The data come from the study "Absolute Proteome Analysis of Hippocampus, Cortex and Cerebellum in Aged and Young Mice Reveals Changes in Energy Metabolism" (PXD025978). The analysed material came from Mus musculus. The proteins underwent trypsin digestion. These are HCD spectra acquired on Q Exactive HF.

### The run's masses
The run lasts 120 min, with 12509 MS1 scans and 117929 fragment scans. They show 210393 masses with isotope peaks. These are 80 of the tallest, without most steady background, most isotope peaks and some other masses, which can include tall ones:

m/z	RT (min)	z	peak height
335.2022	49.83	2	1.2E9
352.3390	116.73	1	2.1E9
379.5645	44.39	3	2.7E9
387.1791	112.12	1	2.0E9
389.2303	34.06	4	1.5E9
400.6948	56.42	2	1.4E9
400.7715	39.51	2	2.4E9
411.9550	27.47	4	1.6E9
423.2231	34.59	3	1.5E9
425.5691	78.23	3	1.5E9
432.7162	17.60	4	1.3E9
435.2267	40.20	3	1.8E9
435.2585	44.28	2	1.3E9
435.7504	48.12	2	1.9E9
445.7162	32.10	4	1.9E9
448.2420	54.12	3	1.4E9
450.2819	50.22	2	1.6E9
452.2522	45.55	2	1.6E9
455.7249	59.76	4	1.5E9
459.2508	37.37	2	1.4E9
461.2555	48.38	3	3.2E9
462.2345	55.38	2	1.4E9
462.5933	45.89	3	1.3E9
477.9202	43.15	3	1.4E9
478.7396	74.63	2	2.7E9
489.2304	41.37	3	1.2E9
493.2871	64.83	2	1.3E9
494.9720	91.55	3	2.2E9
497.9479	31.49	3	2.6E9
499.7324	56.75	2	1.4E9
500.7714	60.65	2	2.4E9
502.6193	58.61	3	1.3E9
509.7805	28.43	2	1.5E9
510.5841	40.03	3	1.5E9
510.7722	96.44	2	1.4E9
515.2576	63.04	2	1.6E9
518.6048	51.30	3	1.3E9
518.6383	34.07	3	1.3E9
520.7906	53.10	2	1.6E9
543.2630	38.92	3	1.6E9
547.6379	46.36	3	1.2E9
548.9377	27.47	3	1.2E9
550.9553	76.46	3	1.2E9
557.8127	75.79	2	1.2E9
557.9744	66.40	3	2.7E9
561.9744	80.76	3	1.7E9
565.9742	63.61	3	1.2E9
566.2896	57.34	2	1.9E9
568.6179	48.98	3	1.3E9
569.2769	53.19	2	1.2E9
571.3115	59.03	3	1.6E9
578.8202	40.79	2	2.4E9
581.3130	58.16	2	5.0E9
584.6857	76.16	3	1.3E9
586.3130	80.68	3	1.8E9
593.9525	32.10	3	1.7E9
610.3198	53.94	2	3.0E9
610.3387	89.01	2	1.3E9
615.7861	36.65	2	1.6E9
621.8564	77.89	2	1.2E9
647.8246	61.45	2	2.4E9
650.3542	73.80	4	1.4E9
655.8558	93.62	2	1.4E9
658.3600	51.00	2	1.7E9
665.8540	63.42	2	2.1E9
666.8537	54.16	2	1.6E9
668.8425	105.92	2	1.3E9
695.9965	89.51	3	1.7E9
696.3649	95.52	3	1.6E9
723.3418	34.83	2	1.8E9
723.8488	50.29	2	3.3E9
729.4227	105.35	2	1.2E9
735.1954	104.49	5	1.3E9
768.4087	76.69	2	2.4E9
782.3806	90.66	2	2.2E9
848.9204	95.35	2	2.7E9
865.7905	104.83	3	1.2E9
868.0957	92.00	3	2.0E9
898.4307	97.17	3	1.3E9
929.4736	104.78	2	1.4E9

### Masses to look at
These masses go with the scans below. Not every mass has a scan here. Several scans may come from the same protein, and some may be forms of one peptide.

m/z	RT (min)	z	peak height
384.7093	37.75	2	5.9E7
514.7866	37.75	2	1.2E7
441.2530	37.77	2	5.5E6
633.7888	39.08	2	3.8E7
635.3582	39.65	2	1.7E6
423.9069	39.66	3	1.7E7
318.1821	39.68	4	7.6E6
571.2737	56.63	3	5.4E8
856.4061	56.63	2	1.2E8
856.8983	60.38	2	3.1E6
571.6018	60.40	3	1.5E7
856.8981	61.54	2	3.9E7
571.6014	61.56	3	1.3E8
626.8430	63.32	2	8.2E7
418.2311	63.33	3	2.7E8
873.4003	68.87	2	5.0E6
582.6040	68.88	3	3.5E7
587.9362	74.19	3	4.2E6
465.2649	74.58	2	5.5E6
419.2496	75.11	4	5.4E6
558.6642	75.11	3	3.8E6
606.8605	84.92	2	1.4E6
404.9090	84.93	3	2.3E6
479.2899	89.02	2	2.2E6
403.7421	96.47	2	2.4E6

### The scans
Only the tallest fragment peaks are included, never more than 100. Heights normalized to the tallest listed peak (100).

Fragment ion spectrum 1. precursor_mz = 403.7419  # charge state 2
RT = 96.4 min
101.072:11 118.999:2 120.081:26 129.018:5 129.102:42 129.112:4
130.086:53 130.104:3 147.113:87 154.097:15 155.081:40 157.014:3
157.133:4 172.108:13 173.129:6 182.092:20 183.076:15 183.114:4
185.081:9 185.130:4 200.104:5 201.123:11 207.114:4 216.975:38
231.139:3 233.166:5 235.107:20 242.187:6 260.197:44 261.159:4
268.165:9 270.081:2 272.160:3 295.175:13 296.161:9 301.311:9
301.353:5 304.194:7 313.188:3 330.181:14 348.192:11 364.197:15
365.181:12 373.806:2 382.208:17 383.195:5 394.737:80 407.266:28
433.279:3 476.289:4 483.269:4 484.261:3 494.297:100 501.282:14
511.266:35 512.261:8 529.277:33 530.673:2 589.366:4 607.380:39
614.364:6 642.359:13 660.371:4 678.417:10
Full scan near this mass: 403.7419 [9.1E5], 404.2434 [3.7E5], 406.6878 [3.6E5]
Rank 1: QALSFLK
Confidence: 99%
From: ADP/ATP translocase 1 (Slc25a4, P48962)
Fragment annotation:
- a1, 101.072
- Imm-F, 120.081
- y1-18, 129.102
- y1-17, 130.086
- y1-18+i, 130.104
- y1, 147.113
- internal AL-28, 157.133
- a2, 172.108
- internal LS-28, 173.129
- b2-18, 182.092
- b2-17, 183.076
- internal LS-18, 183.114
- internal AL, 185.130
- b2, 200.104
- internal LS, 201.123
- internal SF-28, 207.114
- internal FL-28, 233.166
- internal SF, 235.107
- y2-18, 242.187
- y2, 260.197
- internal FL, 261.159
- internal ALS, 272.160
- b3-18, 295.175
- b3-17, 296.161
- y5^2, 304.194
- b3, 313.188
- internal LSF-18, 330.181
- internal LSF, 348.192
- b4-18, 382.208
- b4-17, 383.195
- prec-18^2, 394.737
- y3, 407.266
- y4-18, 476.289
- y4, 494.297
- b5-18, 529.277
- y5-18, 589.366
- y5, 607.380
- b6-18, 642.359
- b6, 660.371
- y6, 678.417

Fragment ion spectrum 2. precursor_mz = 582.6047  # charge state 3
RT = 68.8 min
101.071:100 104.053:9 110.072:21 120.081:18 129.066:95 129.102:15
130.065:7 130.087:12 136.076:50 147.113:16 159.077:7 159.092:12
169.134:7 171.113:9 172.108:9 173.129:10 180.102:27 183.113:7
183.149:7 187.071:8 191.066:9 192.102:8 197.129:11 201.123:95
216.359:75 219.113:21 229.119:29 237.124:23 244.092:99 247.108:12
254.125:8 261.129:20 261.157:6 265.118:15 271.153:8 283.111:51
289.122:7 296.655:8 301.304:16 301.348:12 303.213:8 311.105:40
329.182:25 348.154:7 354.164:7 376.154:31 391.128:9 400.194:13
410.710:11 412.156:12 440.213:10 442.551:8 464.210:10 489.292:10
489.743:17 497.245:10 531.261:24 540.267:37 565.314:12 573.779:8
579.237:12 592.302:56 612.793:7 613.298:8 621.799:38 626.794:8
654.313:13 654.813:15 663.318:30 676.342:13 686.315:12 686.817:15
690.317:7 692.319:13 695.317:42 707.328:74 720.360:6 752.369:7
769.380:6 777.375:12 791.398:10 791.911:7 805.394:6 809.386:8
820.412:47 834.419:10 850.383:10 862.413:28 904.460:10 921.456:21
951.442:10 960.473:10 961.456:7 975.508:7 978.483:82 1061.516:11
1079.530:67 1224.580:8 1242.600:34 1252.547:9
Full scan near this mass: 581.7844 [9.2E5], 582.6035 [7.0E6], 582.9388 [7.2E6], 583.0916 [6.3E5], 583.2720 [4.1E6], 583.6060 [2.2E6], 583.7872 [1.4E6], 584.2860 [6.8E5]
Rank 1: GADIM[Oxidation]YTGTLDCWRK
Confidence: 99%
From: ADP/ATP translocase 1 (Slc25a4, P48962)
Fragment annotation:
- a2, 101.071
- Imm-M, 104.053
- b2, 129.066
- y1-18, 129.102
- y1-17, 130.087
- Imm-Y, 136.076
- y1, 147.113
- internal TG, 159.077
- Imm-W, 159.092
- internal AD, 187.071
- internal DI-28, 201.123
- internal DI, 229.119
- internal YT-28, 237.124
- b3, 244.092
- internal YT-18, 247.108
- internal IM[Oxidation], 261.129
- internal YT, 265.118
- internal M[Oxidation]Y-28, 283.111
- y4^2, 296.655
- y2, 303.213
- internal M[Oxidation]Y, 311.105
- y5^2, 354.164
- internal DIM[Oxidation], 376.154
- y6^2, 410.710
- internal M[Oxidation]YT, 412.156
- b5-64, 440.213
- y3, 489.292
- y8^2, 489.743
- y9-18^2, 531.261
- y9^2, 540.267
- y4, 592.302
- y10-18^2, 612.793
- y10-18^2+i, 613.298
- y10^2, 621.799
- y11-64^2, 663.318
- y11-18^2, 686.315
- y11-18^2+i, 686.817
- y11^2, 695.317
- y5, 707.328
- y6, 820.412
- y7, 921.456
- y8-18, 960.473
- y8-17, 961.456
- y8, 978.483
- y9-18, 1061.516
- y9, 1079.530
- y10-18, 1224.580
- y10, 1242.600

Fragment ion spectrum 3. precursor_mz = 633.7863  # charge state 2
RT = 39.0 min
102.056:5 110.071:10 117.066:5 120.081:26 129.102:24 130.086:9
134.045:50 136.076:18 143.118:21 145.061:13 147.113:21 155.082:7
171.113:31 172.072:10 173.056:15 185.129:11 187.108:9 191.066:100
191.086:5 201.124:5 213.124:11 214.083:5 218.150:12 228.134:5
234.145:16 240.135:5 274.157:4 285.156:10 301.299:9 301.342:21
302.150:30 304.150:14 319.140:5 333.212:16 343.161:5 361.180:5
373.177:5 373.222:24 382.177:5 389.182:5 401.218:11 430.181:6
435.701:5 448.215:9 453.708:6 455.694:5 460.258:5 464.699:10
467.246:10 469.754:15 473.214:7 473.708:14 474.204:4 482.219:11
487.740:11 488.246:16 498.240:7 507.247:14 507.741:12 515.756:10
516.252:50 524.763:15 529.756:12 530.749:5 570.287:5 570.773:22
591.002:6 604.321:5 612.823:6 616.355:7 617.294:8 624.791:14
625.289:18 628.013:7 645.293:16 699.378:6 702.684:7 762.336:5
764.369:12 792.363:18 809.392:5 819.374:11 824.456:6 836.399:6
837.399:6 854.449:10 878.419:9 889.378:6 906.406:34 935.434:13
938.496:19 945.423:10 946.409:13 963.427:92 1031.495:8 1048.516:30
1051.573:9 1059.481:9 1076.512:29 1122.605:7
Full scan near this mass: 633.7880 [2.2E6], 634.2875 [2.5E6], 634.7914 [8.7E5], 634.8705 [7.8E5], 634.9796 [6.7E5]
Rank 1: GSSQREFNGLGD
Confidence: 99%
From: ADP/ATP translocase 1 (Slc25a4, P48962)
Fragment annotation:
- Imm-E, 102.056
- a2, 117.066
- Imm-F, 120.081
- y1, 134.045
- internal GL-28, 143.118
- b2, 145.061
- internal GL, 171.113
- internal NG, 172.072
- y2-18, 173.056
- y2, 191.066
- b3-18, 214.083
- internal GLG, 228.134
- internal NGL, 285.156
- y3, 304.150
- internal FNG, 319.140
- y4-18, 343.161
- b8^2, 453.708
- b9-18^2, 473.214
- b9-17^2, 473.708
- b9^2, 482.219
- b5-18, 498.240
- b5, 516.252
- b10-18^2, 529.756
- b6, 645.293
- a7, 764.369
- b7, 792.363
- b8-17, 889.378
- b8, 906.406
- a9, 935.434
- b9-18, 945.423
- b9-17, 946.409
- b9, 963.427
- a10, 1048.516
- b10-17, 1059.481
- b10, 1076.512

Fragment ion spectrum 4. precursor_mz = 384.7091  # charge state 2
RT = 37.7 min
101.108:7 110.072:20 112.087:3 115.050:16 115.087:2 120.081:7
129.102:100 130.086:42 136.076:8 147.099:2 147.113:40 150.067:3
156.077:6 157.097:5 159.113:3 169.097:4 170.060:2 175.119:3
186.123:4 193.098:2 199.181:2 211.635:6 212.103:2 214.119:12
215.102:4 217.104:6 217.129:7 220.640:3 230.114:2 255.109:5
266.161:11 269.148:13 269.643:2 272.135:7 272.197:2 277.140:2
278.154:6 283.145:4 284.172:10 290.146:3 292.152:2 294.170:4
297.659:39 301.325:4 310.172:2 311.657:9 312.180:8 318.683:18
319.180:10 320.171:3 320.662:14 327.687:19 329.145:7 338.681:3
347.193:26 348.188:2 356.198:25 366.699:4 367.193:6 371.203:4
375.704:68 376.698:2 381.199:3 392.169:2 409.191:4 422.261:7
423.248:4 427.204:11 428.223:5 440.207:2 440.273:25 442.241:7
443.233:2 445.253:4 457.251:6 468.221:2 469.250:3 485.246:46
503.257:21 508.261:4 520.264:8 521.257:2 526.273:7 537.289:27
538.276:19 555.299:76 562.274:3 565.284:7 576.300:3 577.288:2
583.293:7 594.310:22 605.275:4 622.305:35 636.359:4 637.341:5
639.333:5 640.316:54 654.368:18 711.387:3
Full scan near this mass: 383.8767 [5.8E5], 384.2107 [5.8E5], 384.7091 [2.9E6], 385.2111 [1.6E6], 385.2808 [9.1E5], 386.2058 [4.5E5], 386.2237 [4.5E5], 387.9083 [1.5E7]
Rank 1: GGVDRHK
Confidence: 99%
From: ADP/ATP translocase 1 (Slc25a4, P48962)
Fragment annotation:
- Imm-K, 101.108
- Imm-H, 110.072
- Imm-R-17, 112.087
- b2, 115.050
- y1-18, 129.102
- y1-17, 130.086
- y1, 147.113
- internal GV, 157.097
- a3, 186.123
- b3, 214.119
- internal VD, 215.102
- y2-18, 266.161
- y4-18^2, 269.148
- y4-17^2, 269.643
- internal DR, 272.135
- y4^2, 278.154
- y2, 284.172
- internal RH, 294.170
- b6^2, 311.657
- y5-18^2, 318.683
- y5^2, 327.687
- b4, 329.145
- y6-18^2, 347.193
- y6^2, 356.198
- internal VDR, 371.203
- prec-18^2, 375.704
- internal DRH, 409.191
- y3-18, 422.261
- y3-17, 423.248
- internal GVDR, 428.223
- y3, 440.273
- a5, 457.251
- b5-17, 468.221
- b5, 485.246
- internal VDRH, 508.261
- y4-18, 537.289
- y4-17, 538.276
- y4, 555.299
- a6, 594.310
- b6-17, 605.275
- b6, 622.305
- y5-18, 636.359
- y5-17, 637.341
- y5, 654.368
- y6, 711.387

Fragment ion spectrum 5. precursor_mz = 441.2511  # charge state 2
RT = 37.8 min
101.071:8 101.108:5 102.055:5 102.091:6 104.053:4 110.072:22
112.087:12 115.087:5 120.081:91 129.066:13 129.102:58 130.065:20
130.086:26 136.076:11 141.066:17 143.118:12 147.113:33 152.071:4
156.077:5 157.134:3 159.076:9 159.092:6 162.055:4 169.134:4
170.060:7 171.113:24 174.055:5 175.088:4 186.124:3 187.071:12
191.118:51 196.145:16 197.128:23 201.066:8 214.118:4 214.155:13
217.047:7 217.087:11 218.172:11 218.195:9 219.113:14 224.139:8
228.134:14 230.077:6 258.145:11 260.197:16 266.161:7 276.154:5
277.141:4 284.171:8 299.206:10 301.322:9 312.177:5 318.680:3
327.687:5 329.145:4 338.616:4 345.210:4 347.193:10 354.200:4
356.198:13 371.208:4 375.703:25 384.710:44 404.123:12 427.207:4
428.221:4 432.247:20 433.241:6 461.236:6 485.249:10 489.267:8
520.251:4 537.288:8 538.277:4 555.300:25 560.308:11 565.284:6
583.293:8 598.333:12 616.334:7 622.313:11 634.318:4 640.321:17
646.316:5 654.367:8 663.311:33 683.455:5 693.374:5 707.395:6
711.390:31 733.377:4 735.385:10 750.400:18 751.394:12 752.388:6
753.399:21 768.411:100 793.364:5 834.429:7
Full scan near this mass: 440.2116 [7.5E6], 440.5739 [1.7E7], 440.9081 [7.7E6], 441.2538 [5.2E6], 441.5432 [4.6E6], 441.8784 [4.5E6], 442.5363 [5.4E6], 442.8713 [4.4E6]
Relative to scan 4, the neutral mass is about 113.08 Da heavier. The two peak together, so the shorter may have broken off the longer in the ion source. Shared peaks include that scan's y1, y2, y4, y5, y5^2, y6 and y6^2. Moved by the same mass: that scan's b2 to 228.134 (b3 here), b5 to 598.333 (b6 here), b6 to 735.385 (b7 here).
Rank 1: LGGVDRHK
Confidence: 98%
From: ADP/ATP translocase 1 (Slc25a4, P48962)
Fragment annotation:
- Imm-K, 101.108
- Imm-H, 110.072
- Imm-R-17, 112.087
- y1-18, 129.102
- y1-17, 130.086
- a2, 143.118
- y1, 147.113
- b2, 171.113
- internal GGV, 214.118
- b3, 228.134
- y2-18, 266.161
- y2, 284.171
- y5-18^2, 318.680
- y5^2, 327.687
- internal GGVD, 329.145
- y6-18^2, 347.193
- y6^2, 356.198
- y7-18^2, 375.703
- y7^2, 384.710
- prec-18^2, 432.247
- y4-18, 537.288
- y4-17, 538.277
- y4, 555.300
- b6, 598.333
- y5, 654.367
- y6-18, 693.374
- a7, 707.395
- y6, 711.390
- b7, 735.385
- y7-18, 750.400
- y7, 768.411

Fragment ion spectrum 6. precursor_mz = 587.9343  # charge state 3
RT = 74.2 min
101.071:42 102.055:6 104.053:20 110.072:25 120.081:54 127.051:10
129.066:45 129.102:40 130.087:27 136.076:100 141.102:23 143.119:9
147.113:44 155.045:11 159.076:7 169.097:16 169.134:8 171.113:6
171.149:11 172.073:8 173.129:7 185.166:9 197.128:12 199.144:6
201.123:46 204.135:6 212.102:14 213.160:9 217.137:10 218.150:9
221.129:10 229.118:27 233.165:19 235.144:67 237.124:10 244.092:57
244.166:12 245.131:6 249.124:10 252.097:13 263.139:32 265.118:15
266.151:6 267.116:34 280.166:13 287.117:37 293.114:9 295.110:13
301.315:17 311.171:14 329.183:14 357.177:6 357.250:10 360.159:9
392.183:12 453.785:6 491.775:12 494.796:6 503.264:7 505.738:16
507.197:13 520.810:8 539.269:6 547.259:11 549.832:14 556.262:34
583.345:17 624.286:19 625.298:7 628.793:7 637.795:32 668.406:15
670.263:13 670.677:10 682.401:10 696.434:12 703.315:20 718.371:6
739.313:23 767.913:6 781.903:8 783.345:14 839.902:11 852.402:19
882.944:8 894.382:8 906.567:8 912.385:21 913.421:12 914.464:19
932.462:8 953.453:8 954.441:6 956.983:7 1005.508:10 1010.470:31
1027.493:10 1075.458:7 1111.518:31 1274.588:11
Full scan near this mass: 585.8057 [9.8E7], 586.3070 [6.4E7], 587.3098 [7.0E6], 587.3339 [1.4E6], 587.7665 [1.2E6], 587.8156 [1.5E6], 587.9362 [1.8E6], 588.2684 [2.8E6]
Against scan 2, this peptide measures about 15.99 Da heavier. Shared peaks include that scan's b2, b3 and y1. Moved by the same mass, divided by the ion's charge: that scan's y11^2 to 703.315.
Rank 1: GADIMYTGTLDCW[Dioxidation]RK
Confidence: 50%
Runners-up: GADIMYTGTLDC[Dioxidation]WRK (prob. 40%)
The peaks do not settle the modification site.
From: ADP/ATP translocase 1 (Slc25a4, P48962)
Fragment annotation for the leading candidate:
- a2, 101.071
- Imm-M, 104.053
- b2, 129.066
- y1-18, 129.102
- y1-17, 130.087
- Imm-Y, 136.076
- y1, 147.113
- b3, 244.092
- a4, 329.183
- b4, 357.177
- internal DIM, 360.159
- y8^2, 505.738
- y9-18^2, 547.259
- y9^2, 556.262
- y4, 624.286
- y10-18^2, 628.793
- y10^2, 637.795
- y11^2, 703.315
- y5, 739.313
- y6, 852.402
- y7, 953.453
- y8, 1010.470
- y9, 1111.518
- y10, 1274.588

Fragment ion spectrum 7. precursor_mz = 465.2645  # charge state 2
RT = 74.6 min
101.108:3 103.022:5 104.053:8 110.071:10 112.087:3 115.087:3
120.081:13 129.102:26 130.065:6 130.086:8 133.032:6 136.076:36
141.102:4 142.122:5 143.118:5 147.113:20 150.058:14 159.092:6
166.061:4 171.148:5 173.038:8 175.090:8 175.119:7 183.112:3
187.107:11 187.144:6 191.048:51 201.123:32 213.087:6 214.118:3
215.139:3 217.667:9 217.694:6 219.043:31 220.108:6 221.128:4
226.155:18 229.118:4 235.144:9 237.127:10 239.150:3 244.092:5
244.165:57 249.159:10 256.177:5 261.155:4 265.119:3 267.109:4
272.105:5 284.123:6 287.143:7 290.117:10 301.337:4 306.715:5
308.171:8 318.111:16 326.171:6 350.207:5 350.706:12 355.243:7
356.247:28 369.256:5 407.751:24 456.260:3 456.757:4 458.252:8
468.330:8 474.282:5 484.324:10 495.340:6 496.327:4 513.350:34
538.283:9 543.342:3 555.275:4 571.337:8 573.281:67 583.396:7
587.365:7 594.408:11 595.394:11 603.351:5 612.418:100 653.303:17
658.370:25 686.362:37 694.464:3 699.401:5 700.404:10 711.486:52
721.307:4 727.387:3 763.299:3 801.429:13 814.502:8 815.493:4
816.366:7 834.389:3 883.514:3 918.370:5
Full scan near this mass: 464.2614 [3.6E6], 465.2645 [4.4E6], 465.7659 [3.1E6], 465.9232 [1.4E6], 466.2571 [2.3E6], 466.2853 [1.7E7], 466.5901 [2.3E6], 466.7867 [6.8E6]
Rank 1: DCVVRIPK
Confidence: 99%
From: ADP/ATP translocase 1 (Slc25a4, P48962) (or a close relative)
Fragment annotation:
- Imm-K, 101.108
- Imm-R-17, 112.087
- y1-18, 129.102
- y1-17, 130.086
- y1, 147.113
- a2, 191.048
- b2, 219.043
- y2-18, 226.155
- y2, 244.165
- internal VR, 256.177
- b5^2, 287.143
- a3, 290.117
- y5^2, 306.715
- b3, 318.111
- internal VVR, 355.243
- y6^2, 356.247
- y7^2, 407.751
- prec-18^2, 456.260
- prec-17^2, 456.757
- internal CVVR, 458.252
- internal VVRI, 468.330
- y4-18, 495.340
- y4-17, 496.327
- y4, 513.350
- b5-18, 555.275
- b5, 573.281
- y5-17, 595.394
- y5, 612.418
- a6, 658.370
- b6, 686.362
- y6-17, 694.464
- y6, 711.486
- y7, 814.502

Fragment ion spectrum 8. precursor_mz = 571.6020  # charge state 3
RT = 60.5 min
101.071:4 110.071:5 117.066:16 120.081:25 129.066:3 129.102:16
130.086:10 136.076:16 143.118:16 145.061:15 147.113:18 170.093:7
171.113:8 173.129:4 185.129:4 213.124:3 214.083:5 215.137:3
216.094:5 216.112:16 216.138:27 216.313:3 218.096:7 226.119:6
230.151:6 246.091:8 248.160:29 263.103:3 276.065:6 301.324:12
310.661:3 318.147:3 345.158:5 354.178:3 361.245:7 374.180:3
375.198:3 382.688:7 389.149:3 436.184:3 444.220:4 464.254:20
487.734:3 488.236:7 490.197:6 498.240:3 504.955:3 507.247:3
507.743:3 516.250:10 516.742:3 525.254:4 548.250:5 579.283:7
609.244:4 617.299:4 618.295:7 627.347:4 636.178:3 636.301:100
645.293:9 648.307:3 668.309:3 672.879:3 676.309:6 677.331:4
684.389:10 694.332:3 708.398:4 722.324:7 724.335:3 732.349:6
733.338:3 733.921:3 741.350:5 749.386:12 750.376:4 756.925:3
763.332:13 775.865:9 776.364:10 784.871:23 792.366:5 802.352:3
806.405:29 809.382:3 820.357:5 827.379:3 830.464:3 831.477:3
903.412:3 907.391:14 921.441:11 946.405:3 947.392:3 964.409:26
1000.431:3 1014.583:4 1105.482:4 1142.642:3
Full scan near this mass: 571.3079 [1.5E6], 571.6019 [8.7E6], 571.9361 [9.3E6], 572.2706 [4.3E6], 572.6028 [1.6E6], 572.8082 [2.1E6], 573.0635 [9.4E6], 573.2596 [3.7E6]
Relative to scan 3, the neutral mass is about 446.23 Da heavier. Shared peaks include scan 3's b2, b5, b6 and b7.
Rank 1: GSSQREFN[Deamidated]GLGDCLTK
Confidence: 99%
From: ADP/ATP translocase 1 (Slc25a4, P48962)
Fragment annotation:
- Imm-Q, 101.071
- a2, 117.066
- Imm-F, 120.081
- y1-18, 129.102
- y1-17, 130.086
- internal GL-28, 143.118
- b2, 145.061
- y1, 147.113
- internal GL, 171.113
- b3-18, 214.083
- internal LT, 215.137
- y2-18, 230.151
- y2, 248.160
- internal FN[Deamidated], 263.103
- internal GDC, 276.065
- internal CLT, 318.147
- y3, 361.245
- y7^2, 375.198
- internal LGDC, 389.149
- y4, 464.254
- b5-18, 498.240
- b5, 516.250
- internal REFN[Deamidated], 548.250
- y5, 579.283
- a6, 617.299
- y6-18, 618.295
- y6, 636.301
- b6, 645.293
- y12^2, 677.331
- y13^2, 741.350
- y7, 749.386
- y14-18^2, 775.865
- y14-17^2, 776.364
- y14^2, 784.871
- b7, 792.366
- y8, 806.405
- b8, 907.391
- y9, 921.441
- b9-18, 946.405
- b9-17, 947.392
- b9, 964.409

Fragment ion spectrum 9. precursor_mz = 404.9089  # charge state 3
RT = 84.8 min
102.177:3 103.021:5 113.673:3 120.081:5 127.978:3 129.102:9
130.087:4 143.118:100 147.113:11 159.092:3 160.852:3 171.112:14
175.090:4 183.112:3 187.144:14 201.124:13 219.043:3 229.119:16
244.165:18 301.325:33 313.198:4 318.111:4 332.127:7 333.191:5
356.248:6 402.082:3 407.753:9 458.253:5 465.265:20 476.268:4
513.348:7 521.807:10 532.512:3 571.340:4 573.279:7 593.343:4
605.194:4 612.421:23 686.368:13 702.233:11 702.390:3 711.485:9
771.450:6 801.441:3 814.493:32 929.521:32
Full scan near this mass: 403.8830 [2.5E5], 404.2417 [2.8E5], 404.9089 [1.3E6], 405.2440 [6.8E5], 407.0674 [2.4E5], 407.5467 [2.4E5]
Against scan 7, this peptide measures about 283.19 Da heavier. Recurring here: that scan's y1, y2, y4, y5, y6, y6^2, y7 and y7^2.
Rank 1: GIIDCVVRIPK
Confidence: 99%
From: ADP/ATP translocase 1 (Slc25a4, P48962) (or a close relative)
Fragment annotation:
- y1-18, 129.102
- y1-17, 130.087
- a2, 143.118
- y1, 147.113
- b2, 171.112
- internal ID-28, 201.124
- internal DC, 219.043
- internal ID, 229.119
- y2, 244.165
- internal DCV, 318.111
- internal IDC, 332.127
- y6^2, 356.248
- y7^2, 407.753
- internal CVVR, 458.253
- y8^2, 465.265
- b9-18^2, 476.268
- y4, 513.348
- y9^2, 521.807
- y5, 612.421
- y6, 711.485
- y7, 814.493
- y8, 929.521

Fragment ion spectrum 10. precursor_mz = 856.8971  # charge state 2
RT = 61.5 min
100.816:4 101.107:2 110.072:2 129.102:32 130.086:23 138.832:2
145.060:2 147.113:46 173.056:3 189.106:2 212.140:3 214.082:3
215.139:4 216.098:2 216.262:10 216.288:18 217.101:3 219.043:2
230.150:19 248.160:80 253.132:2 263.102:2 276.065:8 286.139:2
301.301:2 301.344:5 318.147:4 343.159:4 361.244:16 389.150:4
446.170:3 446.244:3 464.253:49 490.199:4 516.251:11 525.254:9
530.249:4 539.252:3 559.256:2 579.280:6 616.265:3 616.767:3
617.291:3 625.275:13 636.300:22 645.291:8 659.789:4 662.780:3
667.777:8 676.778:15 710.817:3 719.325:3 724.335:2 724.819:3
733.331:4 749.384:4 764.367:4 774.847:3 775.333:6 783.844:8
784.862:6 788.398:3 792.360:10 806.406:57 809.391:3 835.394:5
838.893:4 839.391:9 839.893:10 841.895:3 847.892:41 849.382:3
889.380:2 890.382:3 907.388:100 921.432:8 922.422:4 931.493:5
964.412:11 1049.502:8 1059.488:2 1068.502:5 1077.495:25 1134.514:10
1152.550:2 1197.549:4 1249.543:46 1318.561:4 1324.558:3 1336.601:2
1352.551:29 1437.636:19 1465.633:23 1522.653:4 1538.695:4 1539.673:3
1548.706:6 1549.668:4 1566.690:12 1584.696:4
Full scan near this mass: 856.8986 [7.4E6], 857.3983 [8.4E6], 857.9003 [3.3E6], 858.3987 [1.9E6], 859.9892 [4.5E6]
Same neutral mass as scan 8, in a different charge state. Shared peaks include that scan's y2, y3, y4, y5, y6, y7, y8 and y9.
Rank 1: GSSQREFN[Deamidated]GLGDCLTK
Confidence: 99%
From: ADP/ATP translocase 1 (Slc25a4, P48962)
Fragment annotation:
- Imm-K, 101.107
- y1-18, 129.102
- y1-17, 130.086
- b2, 145.060
- y1, 147.113
- internal N[Deamidated]G, 173.056
- internal CL-28, 189.106
- b3-18, 214.082
- internal LT, 215.139
- internal SQ, 216.098
- internal CL, 217.101
- internal DC, 219.043
- y2-18, 230.150
- y2, 248.160
- internal FN[Deamidated], 263.102
- internal GDC, 276.065
- internal N[Deamidated]GL, 286.139
- internal CLT, 318.147
- internal N[Deamidated]GLG, 343.159
- y3, 361.244
- internal LGDC, 389.150
- y4-18, 446.244
- y4, 464.253
- b5, 516.251
- b10-18^2, 530.249
- b10^2, 539.252
- y5, 579.280
- b12-18^2, 616.265
- b12-17^2, 616.767
- b12^2, 625.275
- y6, 636.300
- b6, 645.291
- b13-18^2, 667.777
- b13^2, 676.778
- y7, 749.384
- a7, 764.367
- b7-17, 775.333
- b15^2, 783.844
- y8-18, 788.398
- b7, 792.360
- y8, 806.406
- prec-18^2, 847.892
- b8-18, 889.380
- b8, 907.388
- y9, 921.432
- b9, 964.412
- a10, 1049.502
- b10-18, 1059.488
- y10, 1068.502
- b10, 1077.495
- b11, 1134.514
- y11, 1197.549
- b12, 1249.543
- a13, 1324.558
- b13, 1352.551
- a14, 1437.636
- b14, 1465.633
- a15, 1538.695
- b15-17, 1549.668
- b15, 1566.690

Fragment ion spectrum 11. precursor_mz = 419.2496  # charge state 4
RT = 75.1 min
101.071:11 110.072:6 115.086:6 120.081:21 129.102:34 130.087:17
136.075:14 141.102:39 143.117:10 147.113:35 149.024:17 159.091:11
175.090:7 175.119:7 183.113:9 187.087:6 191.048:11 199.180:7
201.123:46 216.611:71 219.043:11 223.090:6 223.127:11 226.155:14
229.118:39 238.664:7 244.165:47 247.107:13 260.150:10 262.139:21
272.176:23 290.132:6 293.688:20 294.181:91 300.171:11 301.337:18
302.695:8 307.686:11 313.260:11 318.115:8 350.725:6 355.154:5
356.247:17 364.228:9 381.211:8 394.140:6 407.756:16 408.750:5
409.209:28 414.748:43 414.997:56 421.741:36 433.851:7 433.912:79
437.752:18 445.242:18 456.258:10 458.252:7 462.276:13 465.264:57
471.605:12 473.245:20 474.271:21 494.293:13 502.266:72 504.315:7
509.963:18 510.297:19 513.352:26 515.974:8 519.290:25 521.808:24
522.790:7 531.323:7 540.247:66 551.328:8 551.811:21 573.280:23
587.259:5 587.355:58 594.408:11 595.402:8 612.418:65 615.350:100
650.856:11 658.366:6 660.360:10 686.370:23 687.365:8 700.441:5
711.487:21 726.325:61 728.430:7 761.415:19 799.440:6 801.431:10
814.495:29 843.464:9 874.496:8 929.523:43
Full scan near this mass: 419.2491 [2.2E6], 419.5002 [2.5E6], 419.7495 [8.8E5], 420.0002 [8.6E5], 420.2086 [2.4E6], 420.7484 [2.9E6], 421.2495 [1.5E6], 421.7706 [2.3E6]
Relative to scan 9, this peptide measures about 461.26 Da heavier. Recurring here: scan 9's y5, y6, y6^2, y7, y7^2, y8, y8^2 and y9^2.
Rank 1: QYK[Trimethyl]GIIDCVVRIPK
Confidence: 85%
Runners-up: something unlisted (prob. 15%)
From: ADP/ATP translocase 1 (Slc25a4, P48962) (or a close relative)
Fragment annotation:
- a1, 101.071
- y1-18, 129.102
- y1-17, 130.087
- Imm-Y, 136.075
- y1, 147.113
- internal DC-28, 191.048
- internal ID-28, 201.123
- internal DC, 219.043
- b3-17^2, 223.127
- y2-18, 226.155
- internal ID, 229.118
- y2, 244.165
- b4^2, 260.150
- b5-18^2, 307.686
- y6^2, 356.247
- b6-18^2, 364.228
- y7^2, 407.756
- prec-18^4, 414.748
- prec-17^4, 414.997
- b7-18^2, 421.741
- b3-17, 445.242
- y8-18^2, 456.258
- internal CVVR, 458.252
- b3, 462.276
- y8^2, 465.264
- b8-18^2, 473.245
- b4-17, 502.266
- internal YK[Trimethyl]GI, 504.315
- b13^3, 509.963
- b13^3+i, 510.297
- y4, 513.352
- y13^3, 515.974
- b4, 519.290
- y9^2, 521.808
- y5, 612.418
- b5-17, 615.350
- b11-17^2, 650.856
- y6, 711.487
- b6-17, 728.430
- y7, 814.495
- b7-17, 843.464
- y8, 929.523

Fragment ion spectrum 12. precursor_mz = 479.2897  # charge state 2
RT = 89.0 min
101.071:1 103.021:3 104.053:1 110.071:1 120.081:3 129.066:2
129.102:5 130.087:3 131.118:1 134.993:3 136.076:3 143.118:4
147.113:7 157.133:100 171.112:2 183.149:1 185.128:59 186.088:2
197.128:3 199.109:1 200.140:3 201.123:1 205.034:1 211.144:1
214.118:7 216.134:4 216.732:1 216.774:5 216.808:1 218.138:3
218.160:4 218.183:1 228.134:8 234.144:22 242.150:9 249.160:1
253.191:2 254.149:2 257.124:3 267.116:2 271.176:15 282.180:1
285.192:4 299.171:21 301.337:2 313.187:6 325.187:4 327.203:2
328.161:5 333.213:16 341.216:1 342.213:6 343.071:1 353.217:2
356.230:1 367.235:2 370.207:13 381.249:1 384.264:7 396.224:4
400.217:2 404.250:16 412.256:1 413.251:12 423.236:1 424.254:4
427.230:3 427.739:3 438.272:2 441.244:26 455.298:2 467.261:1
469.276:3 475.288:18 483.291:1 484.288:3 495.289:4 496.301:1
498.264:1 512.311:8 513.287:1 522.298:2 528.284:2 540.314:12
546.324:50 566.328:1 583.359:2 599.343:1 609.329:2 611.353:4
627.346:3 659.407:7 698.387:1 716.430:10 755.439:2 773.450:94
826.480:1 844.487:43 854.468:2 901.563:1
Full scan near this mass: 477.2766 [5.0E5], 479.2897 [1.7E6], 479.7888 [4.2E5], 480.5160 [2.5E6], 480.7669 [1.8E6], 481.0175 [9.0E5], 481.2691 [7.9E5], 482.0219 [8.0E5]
Rank 1: LAGGIAAAVSK
Confidence: 99%
From: ADP/ATP translocase 1 (Slc25a4, P48962)
Fragment annotation:
- internal AG-28, 101.071
- internal AG, 129.066
- y1-18, 129.102
- y1-17, 130.087
- internal GI-28, 143.118
- y1, 147.113
- a2, 157.133
- internal GI, 171.112
- b2, 185.128
- internal AGG, 186.088
- internal AAA, 214.118
- y2-18, 216.134
- internal GGI, 228.134
- y2, 234.144
- b3, 242.150
- a4, 271.176
- b4, 299.171
- internal GIAA, 313.187
- internal IAAA, 327.203
- y3, 333.213
- y4, 404.250
- b5, 412.256
- a6, 455.298
- y5, 475.288
- b6, 483.291
- y6, 546.324
- y7, 659.407
- y8, 716.430
- y9-18, 755.439
- y9, 773.450
- y10-18, 826.480
- y10, 844.487

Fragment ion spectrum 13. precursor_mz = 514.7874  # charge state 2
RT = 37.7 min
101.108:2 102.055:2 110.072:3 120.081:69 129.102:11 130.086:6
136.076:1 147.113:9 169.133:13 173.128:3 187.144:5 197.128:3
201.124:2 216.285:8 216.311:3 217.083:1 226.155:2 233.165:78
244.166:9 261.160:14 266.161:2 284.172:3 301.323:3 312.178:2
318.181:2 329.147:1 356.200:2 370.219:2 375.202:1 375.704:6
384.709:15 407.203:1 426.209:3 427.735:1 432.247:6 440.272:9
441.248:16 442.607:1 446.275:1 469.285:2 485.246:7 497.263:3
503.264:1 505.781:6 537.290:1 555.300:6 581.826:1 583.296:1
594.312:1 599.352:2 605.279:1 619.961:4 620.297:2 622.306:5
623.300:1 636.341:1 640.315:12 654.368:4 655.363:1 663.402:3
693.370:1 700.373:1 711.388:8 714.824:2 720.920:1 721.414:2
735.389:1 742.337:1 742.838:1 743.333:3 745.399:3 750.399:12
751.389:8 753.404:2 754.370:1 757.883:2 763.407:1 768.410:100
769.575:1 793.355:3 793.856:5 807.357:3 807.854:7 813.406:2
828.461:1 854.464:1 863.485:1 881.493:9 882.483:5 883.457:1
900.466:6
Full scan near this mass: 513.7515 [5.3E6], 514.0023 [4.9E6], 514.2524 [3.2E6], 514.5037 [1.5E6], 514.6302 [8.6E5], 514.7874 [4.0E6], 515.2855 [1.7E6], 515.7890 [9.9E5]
Compared with scan 5, this peptide measures about 147.07 Da heavier. The two peak together, so the shorter may have broken off the longer in the ion source. The peaks in common include that scan's y1, y2, y4, y5, y6, y6^2, y7 and y7^2. Moved by the same mass: that scan's b2 to 318.181 (b3 here), b3 to 375.202 (b4 here), b6 to 745.399 (b7 here).
Rank 1: FLGGVDRHK
Confidence: 99%
From: ADP/ATP translocase 1 (Slc25a4, P48962)
Fragment annotation:
- Imm-K, 101.108
- Imm-H, 110.072
- Imm-F, 120.081
- y1-18, 129.102
- y1-17, 130.086
- y1, 147.113
- a2, 233.165
- b2, 261.160
- y2-18, 266.161
- y2, 284.172
- b3, 318.181
- internal GGVD, 329.147
- y6^2, 356.200
- b4, 375.202
- y7-18^2, 375.704
- y7^2, 384.709
- y8-18^2, 432.247
- y3, 440.272
- y8^2, 441.248
- prec-18^2, 505.781
- y4-18, 537.290
- y4, 555.300
- y5, 654.368
- y6, 711.388
- b7, 745.399
- y7-18, 750.399
- y7-17, 751.389
- y7, 768.410
- y8-18, 863.485
- y8, 881.493

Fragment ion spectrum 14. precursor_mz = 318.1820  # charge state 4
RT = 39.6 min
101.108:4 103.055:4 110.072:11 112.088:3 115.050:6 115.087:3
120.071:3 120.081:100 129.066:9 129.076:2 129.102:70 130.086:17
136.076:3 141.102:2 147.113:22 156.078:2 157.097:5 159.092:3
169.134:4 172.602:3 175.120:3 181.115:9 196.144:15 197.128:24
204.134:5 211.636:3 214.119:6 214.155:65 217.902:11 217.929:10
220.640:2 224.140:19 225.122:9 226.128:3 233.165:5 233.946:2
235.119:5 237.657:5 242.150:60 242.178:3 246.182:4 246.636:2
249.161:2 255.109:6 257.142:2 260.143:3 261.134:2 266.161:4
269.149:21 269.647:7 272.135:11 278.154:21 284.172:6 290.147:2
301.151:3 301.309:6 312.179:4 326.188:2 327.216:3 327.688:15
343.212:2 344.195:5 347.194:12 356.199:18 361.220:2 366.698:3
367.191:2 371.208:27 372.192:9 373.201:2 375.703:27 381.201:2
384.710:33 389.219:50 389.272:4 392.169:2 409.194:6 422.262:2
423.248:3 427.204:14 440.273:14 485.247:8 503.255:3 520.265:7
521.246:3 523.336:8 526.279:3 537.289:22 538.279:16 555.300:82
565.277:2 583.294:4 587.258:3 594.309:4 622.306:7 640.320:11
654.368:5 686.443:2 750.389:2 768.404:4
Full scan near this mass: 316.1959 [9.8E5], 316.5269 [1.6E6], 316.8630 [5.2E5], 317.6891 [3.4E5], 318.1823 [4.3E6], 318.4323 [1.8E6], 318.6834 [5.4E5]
Against scan 13, this peptide measures about 241.14 Da heavier. Recurring here: scan 13's y1, y2, y3, y4, y5, y6^2, y7 and y7^2.
Rank 1: QIFLGGVDRHK
Confidence: 99%
From: ADP/ATP translocase 1 (Slc25a4, P48962)
Fragment annotation:
- Imm-K, 101.108
- Imm-H, 110.072
- Imm-R-17, 112.088
- internal GG, 115.050
- Imm-F, 120.081
- y1-18, 129.102
- y1-17, 130.086
- y1, 147.113
- internal GV, 157.097
- internal GGV, 214.119
- a2, 214.155
- y3^2, 220.640
- b2-18, 224.140
- b2-17, 225.122
- b2-17+i, 226.128
- b2, 242.150
- y2-18, 266.161
- y4-18^2, 269.149
- internal DR, 272.135
- y4^2, 278.154
- y2, 284.172
- y5^2, 327.688
- y6-18^2, 347.194
- y6^2, 356.199
- a3, 361.220
- b3-18, 371.208
- b3-17, 372.192
- y7-18^2, 375.703
- y7^2, 384.710
- b3, 389.219
- internal DRH, 409.194
- y3-18, 422.262
- y3-17, 423.248
- y3, 440.273
- y4-18, 537.289
- y4-17, 538.279
- y4, 555.300
- y5, 654.368
- y7, 768.404

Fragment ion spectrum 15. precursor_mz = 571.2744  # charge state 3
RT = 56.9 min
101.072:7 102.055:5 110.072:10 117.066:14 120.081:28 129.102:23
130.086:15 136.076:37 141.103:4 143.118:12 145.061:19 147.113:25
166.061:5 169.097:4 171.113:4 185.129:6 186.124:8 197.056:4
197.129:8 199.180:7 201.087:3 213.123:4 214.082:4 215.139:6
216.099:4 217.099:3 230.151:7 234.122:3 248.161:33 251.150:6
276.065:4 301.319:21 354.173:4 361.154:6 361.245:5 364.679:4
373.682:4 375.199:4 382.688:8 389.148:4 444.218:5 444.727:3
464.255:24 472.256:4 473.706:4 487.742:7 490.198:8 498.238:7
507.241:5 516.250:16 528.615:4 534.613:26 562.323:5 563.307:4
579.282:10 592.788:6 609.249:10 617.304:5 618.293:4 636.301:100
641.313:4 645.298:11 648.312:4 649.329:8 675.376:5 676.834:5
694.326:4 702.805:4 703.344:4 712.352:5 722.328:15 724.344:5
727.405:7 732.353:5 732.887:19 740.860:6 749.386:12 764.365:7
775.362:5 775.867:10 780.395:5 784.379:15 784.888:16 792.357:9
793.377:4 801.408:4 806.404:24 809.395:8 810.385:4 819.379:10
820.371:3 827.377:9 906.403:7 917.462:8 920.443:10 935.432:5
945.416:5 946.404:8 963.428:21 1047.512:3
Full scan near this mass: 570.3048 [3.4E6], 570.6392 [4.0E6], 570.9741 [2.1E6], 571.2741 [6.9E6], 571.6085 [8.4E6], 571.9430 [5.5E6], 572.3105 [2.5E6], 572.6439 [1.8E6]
Compared with scan 10, this peptide measures about 0.98 Da lighter. Shared peaks include scan 10's y1, y2, y3, y4, y5, y6, y7 and y8. Moved by the same mass: that scan's b8 to 906.403, b9 to 963.428, y9 to 920.443.
Rank 1: GSSQREFNGLGDCLTK
Confidence: 99%
From: ADP/ATP translocase 1 (Slc25a4, P48962)
Fragment annotation:
- Imm-Q, 101.072
- Imm-E, 102.055
- a2, 117.066
- Imm-F, 120.081
- y1-18, 129.102
- y1-17, 130.086
- internal GL-28, 143.118
- b2, 145.061
- y1, 147.113
- internal GL, 171.113
- internal LT-18, 197.129
- b3-18, 214.082
- internal LT, 215.139
- internal SQ, 216.099
- internal CL, 217.099
- y2-18, 230.151
- y2, 248.161
- internal GDC, 276.065
- y3, 361.245
- y7^2, 375.199
- internal LGDC, 389.148
- y4, 464.255
- b9-17^2, 473.706
- b5-18, 498.238
- b5, 516.250
- y5, 579.282
- a6, 617.304
- y6-18, 618.293
- y6, 636.301
- b6, 645.298
- y12^2, 676.834
- y7-17, 732.353
- y13^2, 740.860
- y7, 749.386
- a7, 764.365
- y14-18^2, 775.362
- y14-17^2, 775.867
- y14^2, 784.379
- b7, 792.357
- y8, 806.404
- y15-17^2, 819.379
- b8, 906.403
- y9, 920.443
- a9, 935.432
- b9-18, 945.416
- b9-17, 946.404
- b9, 963.428

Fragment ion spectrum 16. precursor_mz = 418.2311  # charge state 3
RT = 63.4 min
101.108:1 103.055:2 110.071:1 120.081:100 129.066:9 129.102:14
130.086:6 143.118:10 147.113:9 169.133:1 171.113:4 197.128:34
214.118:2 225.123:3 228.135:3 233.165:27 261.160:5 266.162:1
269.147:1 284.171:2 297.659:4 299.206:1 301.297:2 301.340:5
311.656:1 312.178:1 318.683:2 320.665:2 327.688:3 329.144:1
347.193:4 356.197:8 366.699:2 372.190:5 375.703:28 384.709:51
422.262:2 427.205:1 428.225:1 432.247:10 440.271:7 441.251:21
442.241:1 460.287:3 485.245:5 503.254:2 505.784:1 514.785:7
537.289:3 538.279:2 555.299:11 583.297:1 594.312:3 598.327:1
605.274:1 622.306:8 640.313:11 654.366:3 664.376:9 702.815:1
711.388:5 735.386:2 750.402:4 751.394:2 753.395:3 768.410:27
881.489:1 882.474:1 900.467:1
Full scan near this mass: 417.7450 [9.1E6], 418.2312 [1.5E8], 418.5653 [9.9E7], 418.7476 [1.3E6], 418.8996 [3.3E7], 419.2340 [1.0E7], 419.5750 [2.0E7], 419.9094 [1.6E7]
Compared with scan 14, this peptide measures about 17.03 Da lighter. Recurring here: scan 14's y2, y3, y4, y5, y5^2, y6^2, y7 and y7^2. Shifted by that mass: that scan's b2 to 225.123, b3 to 372.190.
Rank 1: [Gln->pyro-Glu]-QIFLGGVDRHK
Confidence: 99%
From: ADP/ATP translocase 1 (Slc25a4, P48962)
Fragment annotation:
- Imm-K, 101.108
- Imm-H, 110.071
- Imm-F, 120.081
- y1-18, 129.102
- y1-17, 130.086
- internal LG-28, 143.118
- y1, 147.113
- internal LG, 171.113
- a2, 197.128
- internal GGV, 214.118
- b2, 225.123
- internal LGG, 228.135
- internal IF-28, 233.165
- internal IF, 261.160
- y2-18, 266.162
- y4-18^2, 269.147
- y2, 284.171
- y5-18^2, 318.683
- y5^2, 327.688
- internal GGVD, 329.144
- y6-18^2, 347.193
- y6^2, 356.197
- b3, 372.190
- y7-18^2, 375.703
- y7^2, 384.709
- y3-18, 422.262
- internal GVDR, 428.225
- y8-18^2, 432.247
- y3, 440.271
- y8^2, 441.251
- y9-18^2, 505.784
- y9^2, 514.785
- y4-18, 537.289
- y4, 555.299
- y5, 654.366
- y6, 711.388
- y7-18, 750.402
- y7, 768.410
- y8, 881.489

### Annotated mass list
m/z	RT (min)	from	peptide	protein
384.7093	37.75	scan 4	GGVDRHK	Slc25a4
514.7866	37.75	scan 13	FLGGVDRHK	Slc25a4
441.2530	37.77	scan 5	LGGVDRHK	Slc25a4
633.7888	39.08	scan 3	GSSQREFNGLGD	Slc25a4
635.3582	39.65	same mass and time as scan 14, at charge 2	QIFLGGVDRHK	Slc25a4
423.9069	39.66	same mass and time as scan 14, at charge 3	QIFLGGVDRHK	Slc25a4
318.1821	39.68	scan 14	QIFLGGVDRHK	Slc25a4
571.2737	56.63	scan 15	GSSQREFNGLGDCLTK	Slc25a4
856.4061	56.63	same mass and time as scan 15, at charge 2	GSSQREFNGLGDCLTK	Slc25a4
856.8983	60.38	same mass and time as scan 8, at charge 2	GSSQREFN[Deamidated]GLGDCLTK	Slc25a4
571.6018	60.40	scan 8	GSSQREFN[Deamidated]GLGDCLTK	Slc25a4
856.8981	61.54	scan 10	GSSQREFN[Deamidated]GLGDCLTK	Slc25a4
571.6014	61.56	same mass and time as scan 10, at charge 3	GSSQREFN[Deamidated]GLGDCLTK	Slc25a4
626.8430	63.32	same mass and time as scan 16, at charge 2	[Gln->pyro-Glu]-QIFLGGVDRHK	Slc25a4
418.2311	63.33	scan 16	[Gln->pyro-Glu]-QIFLGGVDRHK	Slc25a4
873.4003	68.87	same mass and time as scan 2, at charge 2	GADIM[Oxidation]YTGTLDCWRK	Slc25a4
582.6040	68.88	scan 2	GADIM[Oxidation]YTGTLDCWRK	Slc25a4
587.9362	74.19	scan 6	GADIMYTGTLDCW[Dioxidation]RK (site uncertain)	Slc25a4
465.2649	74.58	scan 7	DCVVRIPK	Slc25a4 (or a close relative)
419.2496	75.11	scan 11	QYK[Trimethyl]GIIDCVVRIPK	Slc25a4 (or a close relative)
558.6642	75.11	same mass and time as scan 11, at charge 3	QYK[Trimethyl]GIIDCVVRIPK	Slc25a4 (or a close relative)
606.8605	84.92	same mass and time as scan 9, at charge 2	GIIDCVVRIPK	Slc25a4 (or a close relative)
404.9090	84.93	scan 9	GIIDCVVRIPK	Slc25a4 (or a close relative)
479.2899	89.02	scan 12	LAGGIAAAVSK	Slc25a4
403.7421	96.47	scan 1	QALSFLK	Slc25a4

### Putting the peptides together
- Scans 1, 2, 3, 4, 5, 6, 7, 8, 9, 10, 11, 12, 13, 14, 15 and 16: 12 peptides of ADP/ATP translocase 1 (Slc25a4, P48962). These scans cover residues 4-10, 13-23, 50-63, 97-107, 148-163 and 246-260 of its 298 residues. 3 of the peptides could also come from a close relative.